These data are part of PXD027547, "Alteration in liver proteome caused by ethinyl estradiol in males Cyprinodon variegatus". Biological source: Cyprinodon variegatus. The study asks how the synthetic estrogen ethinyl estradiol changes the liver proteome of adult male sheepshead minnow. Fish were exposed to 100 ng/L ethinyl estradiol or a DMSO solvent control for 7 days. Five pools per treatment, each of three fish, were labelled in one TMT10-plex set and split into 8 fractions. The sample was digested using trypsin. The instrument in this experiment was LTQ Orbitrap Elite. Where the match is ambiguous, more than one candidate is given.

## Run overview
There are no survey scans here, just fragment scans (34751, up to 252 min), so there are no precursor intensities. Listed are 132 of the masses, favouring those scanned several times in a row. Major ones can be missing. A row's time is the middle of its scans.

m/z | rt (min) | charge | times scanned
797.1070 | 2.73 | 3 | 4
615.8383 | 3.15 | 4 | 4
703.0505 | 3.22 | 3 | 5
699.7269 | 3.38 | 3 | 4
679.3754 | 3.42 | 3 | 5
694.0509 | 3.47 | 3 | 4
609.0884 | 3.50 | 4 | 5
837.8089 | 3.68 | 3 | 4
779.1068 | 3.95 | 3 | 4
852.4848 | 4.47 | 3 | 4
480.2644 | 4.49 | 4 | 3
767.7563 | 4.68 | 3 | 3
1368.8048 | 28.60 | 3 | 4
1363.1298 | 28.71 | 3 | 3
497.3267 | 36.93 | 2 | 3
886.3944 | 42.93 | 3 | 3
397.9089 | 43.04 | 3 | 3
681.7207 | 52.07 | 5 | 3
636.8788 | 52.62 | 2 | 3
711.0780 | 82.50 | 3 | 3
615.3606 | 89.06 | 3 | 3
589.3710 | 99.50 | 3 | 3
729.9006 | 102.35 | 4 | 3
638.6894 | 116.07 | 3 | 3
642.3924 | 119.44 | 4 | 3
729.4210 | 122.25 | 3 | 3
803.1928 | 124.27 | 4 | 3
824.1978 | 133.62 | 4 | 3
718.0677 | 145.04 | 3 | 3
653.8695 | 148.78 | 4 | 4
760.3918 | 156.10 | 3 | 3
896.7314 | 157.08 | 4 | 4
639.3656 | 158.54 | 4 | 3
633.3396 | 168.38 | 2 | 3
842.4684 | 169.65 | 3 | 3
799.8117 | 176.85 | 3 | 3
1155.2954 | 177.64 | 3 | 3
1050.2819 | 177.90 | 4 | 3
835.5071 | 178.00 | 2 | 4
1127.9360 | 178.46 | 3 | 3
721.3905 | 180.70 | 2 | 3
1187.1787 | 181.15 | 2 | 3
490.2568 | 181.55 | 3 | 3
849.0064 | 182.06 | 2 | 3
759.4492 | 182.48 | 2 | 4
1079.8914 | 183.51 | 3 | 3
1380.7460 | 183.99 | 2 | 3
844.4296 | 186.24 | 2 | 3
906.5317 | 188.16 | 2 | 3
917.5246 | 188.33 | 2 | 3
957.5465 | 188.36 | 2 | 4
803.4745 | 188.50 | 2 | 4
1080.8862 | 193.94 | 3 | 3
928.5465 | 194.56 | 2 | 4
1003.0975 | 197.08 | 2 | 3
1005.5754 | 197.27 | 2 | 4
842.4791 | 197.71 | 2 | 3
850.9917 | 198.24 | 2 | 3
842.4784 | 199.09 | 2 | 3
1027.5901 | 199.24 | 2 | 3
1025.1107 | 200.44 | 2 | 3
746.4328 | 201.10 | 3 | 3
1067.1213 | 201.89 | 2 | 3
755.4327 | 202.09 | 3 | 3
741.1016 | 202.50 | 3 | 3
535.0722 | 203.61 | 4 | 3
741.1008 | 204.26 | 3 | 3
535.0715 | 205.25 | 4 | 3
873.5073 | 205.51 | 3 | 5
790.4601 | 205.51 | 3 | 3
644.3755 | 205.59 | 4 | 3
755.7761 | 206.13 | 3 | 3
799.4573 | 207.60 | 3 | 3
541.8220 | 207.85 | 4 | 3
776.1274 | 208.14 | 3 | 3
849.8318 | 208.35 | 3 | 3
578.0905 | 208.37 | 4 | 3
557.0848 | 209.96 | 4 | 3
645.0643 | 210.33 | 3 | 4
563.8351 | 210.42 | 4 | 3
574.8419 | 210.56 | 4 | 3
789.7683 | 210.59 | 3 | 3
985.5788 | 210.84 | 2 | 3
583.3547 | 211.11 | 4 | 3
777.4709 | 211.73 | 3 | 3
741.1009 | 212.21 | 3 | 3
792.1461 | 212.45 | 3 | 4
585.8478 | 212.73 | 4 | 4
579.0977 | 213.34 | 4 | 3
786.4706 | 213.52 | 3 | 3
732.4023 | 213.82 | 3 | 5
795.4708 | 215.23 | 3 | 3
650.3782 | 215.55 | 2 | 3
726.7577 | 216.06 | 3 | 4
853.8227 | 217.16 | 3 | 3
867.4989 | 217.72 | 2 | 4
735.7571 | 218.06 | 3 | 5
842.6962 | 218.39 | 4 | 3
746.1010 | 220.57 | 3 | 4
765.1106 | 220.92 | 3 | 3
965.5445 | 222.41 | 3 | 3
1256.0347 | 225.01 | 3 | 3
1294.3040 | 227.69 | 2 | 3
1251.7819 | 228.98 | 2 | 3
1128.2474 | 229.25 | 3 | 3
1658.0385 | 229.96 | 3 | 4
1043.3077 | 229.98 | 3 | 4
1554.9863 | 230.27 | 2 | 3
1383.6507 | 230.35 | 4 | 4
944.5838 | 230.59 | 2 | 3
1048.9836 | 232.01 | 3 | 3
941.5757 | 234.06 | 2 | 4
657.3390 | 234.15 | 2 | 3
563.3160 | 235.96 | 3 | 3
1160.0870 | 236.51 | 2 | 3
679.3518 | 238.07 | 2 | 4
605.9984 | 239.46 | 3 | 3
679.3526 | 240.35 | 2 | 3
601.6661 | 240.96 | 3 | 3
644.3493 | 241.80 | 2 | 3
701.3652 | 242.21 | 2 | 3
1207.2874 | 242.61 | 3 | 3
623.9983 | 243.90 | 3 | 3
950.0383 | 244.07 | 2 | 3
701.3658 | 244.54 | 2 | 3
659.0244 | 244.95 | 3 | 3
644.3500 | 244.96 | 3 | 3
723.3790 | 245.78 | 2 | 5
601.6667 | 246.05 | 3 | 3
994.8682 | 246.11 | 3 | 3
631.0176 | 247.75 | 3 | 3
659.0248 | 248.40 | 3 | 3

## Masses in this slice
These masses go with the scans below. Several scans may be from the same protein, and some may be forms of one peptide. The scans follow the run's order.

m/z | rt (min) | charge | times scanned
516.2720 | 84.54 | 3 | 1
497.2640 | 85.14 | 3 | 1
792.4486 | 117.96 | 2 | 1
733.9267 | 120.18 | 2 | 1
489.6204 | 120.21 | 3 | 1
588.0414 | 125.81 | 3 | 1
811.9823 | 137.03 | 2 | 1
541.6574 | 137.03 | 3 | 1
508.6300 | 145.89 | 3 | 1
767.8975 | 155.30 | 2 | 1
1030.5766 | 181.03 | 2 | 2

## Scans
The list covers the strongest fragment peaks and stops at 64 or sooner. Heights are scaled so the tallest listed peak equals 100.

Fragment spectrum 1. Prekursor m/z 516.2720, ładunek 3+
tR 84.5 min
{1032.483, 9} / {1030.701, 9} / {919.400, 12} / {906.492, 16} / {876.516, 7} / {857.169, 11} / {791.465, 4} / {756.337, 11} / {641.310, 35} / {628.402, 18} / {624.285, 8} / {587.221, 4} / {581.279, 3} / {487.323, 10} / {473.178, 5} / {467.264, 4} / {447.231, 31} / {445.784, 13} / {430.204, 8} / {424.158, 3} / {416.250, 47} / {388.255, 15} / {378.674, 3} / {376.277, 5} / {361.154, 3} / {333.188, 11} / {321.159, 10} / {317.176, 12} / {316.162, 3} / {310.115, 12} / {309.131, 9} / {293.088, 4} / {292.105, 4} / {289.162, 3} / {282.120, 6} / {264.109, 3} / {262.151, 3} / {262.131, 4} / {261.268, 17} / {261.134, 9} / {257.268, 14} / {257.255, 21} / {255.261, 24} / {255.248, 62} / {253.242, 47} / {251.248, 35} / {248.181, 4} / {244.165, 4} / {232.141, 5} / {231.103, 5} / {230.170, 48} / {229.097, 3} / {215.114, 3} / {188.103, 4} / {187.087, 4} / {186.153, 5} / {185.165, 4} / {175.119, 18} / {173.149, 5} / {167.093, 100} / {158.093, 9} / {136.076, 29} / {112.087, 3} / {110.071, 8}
Marked peaks: 230.170 whole tag, 416.250 b1, 641.310 y5, 447.231 y4, 136.076 immonium Y, 175.119 y1, 628.402 b3, 906.492 b5, 388.255 a1, 919.400 y7, 333.188 y3, 756.337 y6, 487.323 a2, 321.159 y5^2, 1032.483 y8, 158.093 y1-17, 430.204 y4-17, 624.285 y5-17, 110.071 immonium H, 232.141 y2, 473.178 int YDH(+57.02), 587.221 int YDH(+57.02)N, 791.465 b4, 112.087 immonium R-17, 378.674 y6^2, 424.158 int DH(+57.02)N, 316.162 y3-17, 215.114 y2-17
Best hit: (+229.16)-WVIYDH(+57.02)NTGR
Certainty: 90%

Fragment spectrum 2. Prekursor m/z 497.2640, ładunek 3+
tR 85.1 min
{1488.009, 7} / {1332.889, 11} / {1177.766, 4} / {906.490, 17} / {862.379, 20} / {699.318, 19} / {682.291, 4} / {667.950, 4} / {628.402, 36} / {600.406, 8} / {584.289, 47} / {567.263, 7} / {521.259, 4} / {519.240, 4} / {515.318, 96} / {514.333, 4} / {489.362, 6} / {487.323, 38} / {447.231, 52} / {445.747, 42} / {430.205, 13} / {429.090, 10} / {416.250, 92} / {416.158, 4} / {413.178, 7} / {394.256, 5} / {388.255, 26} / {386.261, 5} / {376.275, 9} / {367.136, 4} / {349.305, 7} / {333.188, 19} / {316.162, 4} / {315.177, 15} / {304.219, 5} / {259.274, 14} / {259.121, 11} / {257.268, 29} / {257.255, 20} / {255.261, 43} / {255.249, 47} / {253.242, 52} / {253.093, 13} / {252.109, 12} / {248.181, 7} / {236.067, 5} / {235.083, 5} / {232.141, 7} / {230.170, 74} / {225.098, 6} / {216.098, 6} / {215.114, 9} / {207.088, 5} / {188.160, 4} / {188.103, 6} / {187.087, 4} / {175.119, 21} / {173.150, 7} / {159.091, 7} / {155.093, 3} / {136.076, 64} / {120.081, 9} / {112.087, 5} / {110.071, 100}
Against scan 1, this peptide measures about 57.02 Da lighter. Shared peaks include scan 1's b1, b3, b5, y1, y2, y3 and y4. Shifted by that mass: scan 1's y5 to 584.289, y6 to 699.318, y7 to 862.379.
Marked peaks: 110.071 immonium H, 515.318 b2, 416.250 b1, 230.170 whole tag, 136.076 immonium Y, 447.231 y4, 584.289 y5, 487.323 a2, 628.402 b3, 388.255 a1, 175.119 y1, 862.379 y7, 333.188 y3, 699.318 y6, 906.490 b5, 315.177 y3-18, 430.205 y4-17, 253.093 int DH, 252.109 int HN, 215.114 y2-17, 600.406 a3, 567.263 y5-17, 159.091 immonium W, 232.141 y2, 225.098 int DH-28, 216.098 int NT, 188.103 int NT-28, 112.087 immonium R-17, 316.162 y3-17, 367.136 int DHN, 682.291 y6-17, 416.158 int YDH
Best hit: (+229.16)-WVIYDHNTGR
Certainty: 99%

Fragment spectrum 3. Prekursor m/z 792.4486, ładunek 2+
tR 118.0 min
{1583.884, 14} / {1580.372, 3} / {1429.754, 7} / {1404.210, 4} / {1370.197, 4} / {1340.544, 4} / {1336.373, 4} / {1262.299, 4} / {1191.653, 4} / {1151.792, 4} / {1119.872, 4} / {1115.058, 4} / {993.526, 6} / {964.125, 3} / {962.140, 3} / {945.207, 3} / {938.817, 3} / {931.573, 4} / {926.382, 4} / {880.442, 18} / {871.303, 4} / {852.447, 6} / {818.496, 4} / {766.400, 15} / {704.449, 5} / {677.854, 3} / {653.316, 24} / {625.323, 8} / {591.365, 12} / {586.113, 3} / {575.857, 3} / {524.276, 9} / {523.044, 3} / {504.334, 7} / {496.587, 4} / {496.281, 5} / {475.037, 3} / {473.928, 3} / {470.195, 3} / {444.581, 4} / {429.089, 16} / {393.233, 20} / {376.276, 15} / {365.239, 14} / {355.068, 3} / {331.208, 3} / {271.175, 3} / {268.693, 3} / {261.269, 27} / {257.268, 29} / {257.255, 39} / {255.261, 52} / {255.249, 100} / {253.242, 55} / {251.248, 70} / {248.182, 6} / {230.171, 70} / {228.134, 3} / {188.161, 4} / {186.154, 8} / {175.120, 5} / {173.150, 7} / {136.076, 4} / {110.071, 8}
Marked peaks: 230.171 whole tag, 653.316 b3, 393.233 b1, 880.442 b5, 376.276 y1, 766.400 b4, 1583.884 precursor, 365.239 a1, 591.365 y3, 524.276 b2, 625.323 a3, 504.334 y2, 993.526 b6, 852.447 a5, 704.449 y4, 496.281 a2, 136.076 immonium Y, 818.496 y5, 931.573 y6, 1191.653 y8
Best hit: (+229.16)-YMELNLSQK(+229.16)
Certainty: 99%

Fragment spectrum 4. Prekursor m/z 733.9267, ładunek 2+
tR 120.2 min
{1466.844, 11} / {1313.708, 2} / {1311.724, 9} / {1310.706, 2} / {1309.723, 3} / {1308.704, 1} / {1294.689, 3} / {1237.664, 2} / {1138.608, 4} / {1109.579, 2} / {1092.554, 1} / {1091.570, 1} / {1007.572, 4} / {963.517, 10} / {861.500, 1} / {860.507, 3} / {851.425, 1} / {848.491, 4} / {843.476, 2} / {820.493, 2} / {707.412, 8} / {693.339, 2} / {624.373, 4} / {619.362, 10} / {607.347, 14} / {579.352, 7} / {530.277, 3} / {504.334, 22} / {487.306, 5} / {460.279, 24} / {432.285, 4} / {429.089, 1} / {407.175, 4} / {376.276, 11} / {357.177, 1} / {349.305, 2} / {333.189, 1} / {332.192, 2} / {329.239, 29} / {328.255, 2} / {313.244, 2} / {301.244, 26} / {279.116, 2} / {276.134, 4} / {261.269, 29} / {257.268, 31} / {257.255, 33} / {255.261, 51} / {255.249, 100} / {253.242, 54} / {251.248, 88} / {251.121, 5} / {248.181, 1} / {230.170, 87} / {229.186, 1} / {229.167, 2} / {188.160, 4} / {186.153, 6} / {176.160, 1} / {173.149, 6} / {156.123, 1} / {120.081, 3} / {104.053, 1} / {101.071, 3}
Marked peaks: 230.170 whole tag, 329.239 b1, 301.244 a1, 460.279 b2, 504.334 y2, 607.347 b3, 1466.844 precursor, 376.276 y1, 619.362 y3, 963.517 b6, 579.352 a3, 487.306 y2-17, 432.285 a2, 1138.608 y7, 848.491 b5, 1007.572 y6, 407.175 int MFQ, 860.507 y5, 120.081 immonium F, 101.071 immonium Q, 820.493 a5, 843.476 y5-17, 1091.570 b7, 357.177 int QID, 104.053 immonium M
Best hit: (+229.16)-VMFQIDQK(+229.16)
Certainty: 99%

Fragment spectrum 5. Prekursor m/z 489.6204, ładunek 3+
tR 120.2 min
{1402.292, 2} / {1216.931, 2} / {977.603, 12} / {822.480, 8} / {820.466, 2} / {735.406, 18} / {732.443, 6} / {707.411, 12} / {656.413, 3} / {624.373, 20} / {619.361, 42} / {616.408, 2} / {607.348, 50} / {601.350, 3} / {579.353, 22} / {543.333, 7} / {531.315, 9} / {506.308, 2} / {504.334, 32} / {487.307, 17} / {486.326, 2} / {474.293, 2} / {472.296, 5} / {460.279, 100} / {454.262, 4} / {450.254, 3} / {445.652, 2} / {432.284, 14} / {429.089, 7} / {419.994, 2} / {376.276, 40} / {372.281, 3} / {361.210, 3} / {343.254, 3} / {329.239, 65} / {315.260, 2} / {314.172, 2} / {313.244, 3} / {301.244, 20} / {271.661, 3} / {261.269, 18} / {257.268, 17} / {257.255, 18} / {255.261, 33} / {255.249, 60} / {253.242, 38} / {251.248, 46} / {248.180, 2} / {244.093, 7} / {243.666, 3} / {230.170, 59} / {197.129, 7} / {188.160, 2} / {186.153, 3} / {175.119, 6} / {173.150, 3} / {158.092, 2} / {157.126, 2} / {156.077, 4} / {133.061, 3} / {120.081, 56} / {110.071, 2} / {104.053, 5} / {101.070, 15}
The same neutral mass as scan 4, in a different charge state and at about the same time. Shared peaks include scan 4's b1, b2, b3, y1, y2 and y3.
Marked peaks: 460.279 b2, 329.239 b1, 230.170 whole tag, 120.081 immonium F, 607.348 b3, 619.361 y3, 376.276 y1, 504.334 y2, 579.353 a3, 301.244 a1, 735.406 b4, 487.307 y2-17, 101.070 immonium Q, 432.284 a2, 707.411 a4, 244.093 int DQ, 732.443 y4, 104.053 immonium M, 601.350 y3-18, 486.326 y2-18
Best hit: (+229.16)-VMFQIDQK(+229.16)
Certainty: 99%

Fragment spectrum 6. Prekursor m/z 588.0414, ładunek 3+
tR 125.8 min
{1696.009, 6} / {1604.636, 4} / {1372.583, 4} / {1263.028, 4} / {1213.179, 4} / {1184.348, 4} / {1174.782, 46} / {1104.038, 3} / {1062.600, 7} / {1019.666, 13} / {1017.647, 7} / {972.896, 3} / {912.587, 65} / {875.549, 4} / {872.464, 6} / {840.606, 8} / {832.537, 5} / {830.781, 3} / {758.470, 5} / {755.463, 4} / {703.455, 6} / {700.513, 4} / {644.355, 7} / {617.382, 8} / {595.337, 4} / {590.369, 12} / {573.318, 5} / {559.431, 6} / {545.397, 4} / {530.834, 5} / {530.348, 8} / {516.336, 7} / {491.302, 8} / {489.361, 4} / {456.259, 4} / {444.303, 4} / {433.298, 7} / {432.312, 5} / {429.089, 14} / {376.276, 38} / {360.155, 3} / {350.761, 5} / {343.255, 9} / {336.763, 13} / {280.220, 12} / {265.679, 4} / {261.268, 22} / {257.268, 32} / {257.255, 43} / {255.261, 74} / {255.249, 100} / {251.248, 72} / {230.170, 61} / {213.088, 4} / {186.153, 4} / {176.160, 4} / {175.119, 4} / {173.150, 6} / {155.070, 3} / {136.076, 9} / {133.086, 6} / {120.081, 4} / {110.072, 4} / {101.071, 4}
Marked peaks: 912.587 b4, 230.170 whole tag, 376.276 y1, 590.369 y3, 491.302 y2, 1062.600 y7, 559.431 a1, 703.455 y4, 350.761 b2^2, 120.081 immonium F, 700.513 b2
Best hit: (+229.16)-K(+229.16)LPDFLVDK(+229.16)
Certainty: 85%
Not ruled out: something else, 15%

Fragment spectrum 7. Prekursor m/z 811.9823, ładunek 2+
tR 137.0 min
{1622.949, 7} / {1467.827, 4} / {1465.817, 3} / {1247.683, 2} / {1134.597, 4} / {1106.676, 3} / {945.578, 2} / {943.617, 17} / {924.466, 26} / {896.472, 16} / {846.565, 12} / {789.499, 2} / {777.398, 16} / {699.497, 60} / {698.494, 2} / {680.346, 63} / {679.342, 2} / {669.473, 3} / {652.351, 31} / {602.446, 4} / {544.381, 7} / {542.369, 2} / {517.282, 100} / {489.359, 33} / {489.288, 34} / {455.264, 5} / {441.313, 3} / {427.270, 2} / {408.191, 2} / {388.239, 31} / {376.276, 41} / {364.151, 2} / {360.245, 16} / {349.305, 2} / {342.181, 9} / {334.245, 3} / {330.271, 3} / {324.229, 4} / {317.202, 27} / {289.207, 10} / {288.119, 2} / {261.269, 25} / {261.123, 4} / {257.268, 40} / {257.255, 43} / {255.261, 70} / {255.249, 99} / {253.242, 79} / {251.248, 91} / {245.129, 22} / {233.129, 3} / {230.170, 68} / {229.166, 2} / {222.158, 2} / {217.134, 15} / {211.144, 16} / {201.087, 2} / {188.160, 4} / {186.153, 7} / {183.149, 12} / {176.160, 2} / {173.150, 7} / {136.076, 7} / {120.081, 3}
Marked peaks: 517.282 b3, 230.170 whole tag, 680.346 b4, 699.497 y4, 376.276 y1, 489.288 a3, 489.359 y2, 652.351 a4, 388.239 b2, 317.202 b1, 924.466 b6, 245.129 int PF, 943.617 y6, 896.472 a6, 360.245 a2, 211.144 int PI, 777.398 b5, 217.134 int PF-28, 183.149 int PI-28, 846.565 y5, 289.207 a1, 342.181 int PFP, 1622.949 precursor, 136.076 immonium Y, 455.264 int PFPI, 324.229 int PII, 1134.597 b8, 602.446 y3, 261.123 int YP, 233.129 int YP-28, 120.081 immonium F, 1106.676 y7, 201.087 int AE, 408.191 int YPF, 364.151 int AEY, 1247.683 b9
Best hit: (+229.16)-SAEYPFPIIK(+229.16)
Certainty: 99%

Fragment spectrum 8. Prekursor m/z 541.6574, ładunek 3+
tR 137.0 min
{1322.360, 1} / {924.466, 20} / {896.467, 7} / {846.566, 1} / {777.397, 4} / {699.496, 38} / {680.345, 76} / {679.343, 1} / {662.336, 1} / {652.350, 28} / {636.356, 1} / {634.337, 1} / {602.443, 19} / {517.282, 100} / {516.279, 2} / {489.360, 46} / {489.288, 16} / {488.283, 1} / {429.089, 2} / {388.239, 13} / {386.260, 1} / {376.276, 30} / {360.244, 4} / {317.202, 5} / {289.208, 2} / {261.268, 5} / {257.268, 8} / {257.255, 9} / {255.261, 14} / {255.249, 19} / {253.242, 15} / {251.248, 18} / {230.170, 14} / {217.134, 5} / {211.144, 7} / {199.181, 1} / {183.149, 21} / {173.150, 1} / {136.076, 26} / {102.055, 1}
The same neutral mass as scan 7, in a different charge state and at about the same time. The peaks in common include that scan's b4, b5, b6, y1, y2, y3, y4 and y5.
Marked peaks: 517.282 b3, 680.345 b4, 489.360 y2, 699.496 y4, 376.276 y1, 652.350 a4, 136.076 immonium Y, 183.149 int PI-28, 924.466 b6, 602.443 y3, 489.288 a3, 230.170 whole tag, 388.239 b2, 896.467 a6, 211.144 int PI, 317.202 b1, 777.397 b5, 360.244 a2, 289.208 a1, 846.566 y5, 662.336 b4-18, 102.055 immonium E
Best hit: (+229.16)-SAEYPFPIIK(+229.16)
Certainty: 99%

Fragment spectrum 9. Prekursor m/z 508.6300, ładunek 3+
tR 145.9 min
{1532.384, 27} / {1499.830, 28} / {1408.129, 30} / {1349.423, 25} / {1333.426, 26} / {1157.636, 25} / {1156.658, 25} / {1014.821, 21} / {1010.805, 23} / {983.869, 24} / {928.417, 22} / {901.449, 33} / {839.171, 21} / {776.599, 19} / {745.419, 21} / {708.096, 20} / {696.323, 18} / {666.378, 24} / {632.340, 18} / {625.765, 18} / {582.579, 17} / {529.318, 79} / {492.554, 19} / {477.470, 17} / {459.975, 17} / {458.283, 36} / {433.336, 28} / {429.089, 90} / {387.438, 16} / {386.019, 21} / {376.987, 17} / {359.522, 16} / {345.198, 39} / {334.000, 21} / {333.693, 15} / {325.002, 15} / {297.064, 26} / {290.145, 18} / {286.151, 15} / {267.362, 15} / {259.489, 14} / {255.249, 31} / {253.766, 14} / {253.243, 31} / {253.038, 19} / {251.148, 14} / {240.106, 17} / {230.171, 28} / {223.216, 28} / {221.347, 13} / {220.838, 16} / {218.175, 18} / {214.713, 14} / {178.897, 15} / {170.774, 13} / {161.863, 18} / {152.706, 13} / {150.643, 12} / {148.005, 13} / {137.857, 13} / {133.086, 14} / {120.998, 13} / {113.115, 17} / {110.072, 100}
Marked peaks: 110.072 immonium H, 529.318 b3, 345.198 b1, 458.283 b2, 230.171 whole tag, 666.378 b4, 745.419 y6, 632.340 y5, 333.693 b4^2, 286.151 y2-17
Best hit: (+229.16)-DIAHLLESLQR
Certainty: 80%
Not ruled out: something else, 20%

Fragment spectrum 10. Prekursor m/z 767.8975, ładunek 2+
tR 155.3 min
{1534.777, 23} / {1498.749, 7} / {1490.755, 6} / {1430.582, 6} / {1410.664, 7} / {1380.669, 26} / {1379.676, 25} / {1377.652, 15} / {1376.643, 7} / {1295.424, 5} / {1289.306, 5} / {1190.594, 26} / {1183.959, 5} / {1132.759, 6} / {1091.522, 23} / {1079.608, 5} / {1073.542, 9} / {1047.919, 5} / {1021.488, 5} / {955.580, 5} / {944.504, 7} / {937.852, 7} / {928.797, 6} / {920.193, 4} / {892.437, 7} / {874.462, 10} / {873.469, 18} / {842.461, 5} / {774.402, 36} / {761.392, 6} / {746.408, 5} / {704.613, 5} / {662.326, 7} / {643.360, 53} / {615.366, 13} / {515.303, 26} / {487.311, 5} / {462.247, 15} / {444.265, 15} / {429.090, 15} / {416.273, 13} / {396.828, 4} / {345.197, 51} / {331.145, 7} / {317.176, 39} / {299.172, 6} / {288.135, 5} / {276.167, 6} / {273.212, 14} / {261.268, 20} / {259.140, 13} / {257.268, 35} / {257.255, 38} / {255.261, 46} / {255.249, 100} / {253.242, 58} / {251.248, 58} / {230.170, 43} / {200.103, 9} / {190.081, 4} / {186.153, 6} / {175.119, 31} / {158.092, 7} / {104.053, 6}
Marked peaks: 643.360 b4, 345.197 b1, 230.170 whole tag, 774.402 b5, 175.119 y1, 515.303 b3, 1190.594 y10, 1534.777 precursor, 1091.522 y9, 873.469 b6, 462.247 y3, 444.265 b2, 259.140 y2-17, 416.273 a2, 615.366 a4, 1073.542 b8, 892.437 y7, 662.326 y5, 331.145 int AQM, 158.092 y1-17, 944.504 b7, 299.172 int VAQ, 104.053 immonium M, 276.167 y2, 761.392 y6, 746.408 a5, 487.311 a3
Best hit: (+229.16)-DVAQMVAEWTR
Certainty: 99%

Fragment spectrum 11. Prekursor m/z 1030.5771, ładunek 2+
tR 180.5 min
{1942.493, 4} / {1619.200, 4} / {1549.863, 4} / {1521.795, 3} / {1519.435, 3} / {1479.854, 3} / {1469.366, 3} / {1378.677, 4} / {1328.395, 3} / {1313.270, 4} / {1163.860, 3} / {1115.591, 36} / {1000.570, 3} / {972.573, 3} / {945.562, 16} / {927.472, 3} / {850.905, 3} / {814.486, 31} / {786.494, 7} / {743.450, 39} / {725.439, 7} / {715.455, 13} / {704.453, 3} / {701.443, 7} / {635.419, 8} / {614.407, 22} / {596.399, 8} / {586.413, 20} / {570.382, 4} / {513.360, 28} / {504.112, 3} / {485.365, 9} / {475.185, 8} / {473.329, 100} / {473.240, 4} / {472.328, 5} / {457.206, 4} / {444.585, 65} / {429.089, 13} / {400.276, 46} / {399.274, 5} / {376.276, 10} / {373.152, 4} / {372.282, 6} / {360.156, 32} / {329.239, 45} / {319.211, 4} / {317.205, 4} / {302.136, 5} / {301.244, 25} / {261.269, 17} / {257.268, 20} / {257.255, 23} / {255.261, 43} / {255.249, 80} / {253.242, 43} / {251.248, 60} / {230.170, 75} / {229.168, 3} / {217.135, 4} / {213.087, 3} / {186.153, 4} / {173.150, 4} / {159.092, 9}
Marked peaks: 473.329 y2, 230.170 whole tag, 400.276 b2, 329.239 b1, 743.450 b5, 1115.591 b8, 360.156 int DPF, 814.486 b6, 513.360 b3, 301.244 a1, 614.407 b4, 586.413 y3, 945.562 y6, 715.455 a5, 376.276 y1, 159.092 immonium W, 485.365 a3, 596.399 b4-18, 475.185 int DPFD, 786.494 a6, 725.439 b5-18, 701.443 y4, 372.282 a2, 302.136 int TEA, 473.240 int PFDI, 373.152 int AWD, 972.573 a7, 213.087 int DP, 1000.570 b7
Best hit: (+229.16)-VALTEAWDPFDIPK(+229.16)
Certainty: 99%

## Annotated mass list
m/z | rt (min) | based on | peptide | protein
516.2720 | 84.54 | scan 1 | (+229.16)-WVIYDH(+57.02)NTGR | Mammalian ependymin-related protein 1 (A0A3Q2CS84)
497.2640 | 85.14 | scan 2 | (+229.16)-WVIYDHNTGR | Mammalian ependymin-related protein 1 (A0A3Q2CS84)
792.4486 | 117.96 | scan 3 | (+229.16)-YMELNLSQK(+229.16) | Prefoldin subunit 3 (A0A3Q2GL62)
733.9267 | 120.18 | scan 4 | (+229.16)-VMFQIDQK(+229.16) | Mammalian ependymin-related protein 1 (A0A3Q2CS84)
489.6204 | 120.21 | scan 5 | (+229.16)-VMFQIDQK(+229.16) | Mammalian ependymin-related protein 1 (A0A3Q2CS84)
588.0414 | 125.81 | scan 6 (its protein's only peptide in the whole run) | (+229.16)-K(+229.16)LPDFLVDK(+229.16) | Apoptosis inhibitor 5 (A0A3Q2DYM0) (rests on one peptide)
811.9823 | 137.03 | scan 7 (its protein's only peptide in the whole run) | (+229.16)-SAEYPFPIIK(+229.16) | Acyl-CoA dehydrogenase/oxidase N-terminal domain-containing protein (A0A3Q2EBM9) (rests on one peptide)
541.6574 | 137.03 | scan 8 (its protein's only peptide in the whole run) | (+229.16)-SAEYPFPIIK(+229.16) | Acyl-CoA dehydrogenase/oxidase N-terminal domain-containing protein (A0A3Q2EBM9) (rests on one peptide)
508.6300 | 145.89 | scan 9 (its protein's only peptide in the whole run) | (+229.16)-DIAHLLESLQR (uncertain) | Hepatic triacylglycerol lipase (A0A3Q2CH87), if the peptide is right (rests on one peptide)
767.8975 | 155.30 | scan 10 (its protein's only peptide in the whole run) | (+229.16)-DVAQMVAEWTR | Lipid droplet-associated hydrolase (A0A3Q2EBI5) (rests on one peptide)
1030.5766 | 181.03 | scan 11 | (+229.16)-VALTEAWDPFDIPK(+229.16) | Mammalian ependymin-related protein 1 (A0A3Q2CS84)

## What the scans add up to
- Scans 1, 2, 4, 5 and 11: 3 peptides of Mammalian ependymin-related protein 1 (A0A3Q2CS84). These scans cover residues 41-50, 91-98 and 105-118 of its 212 residues.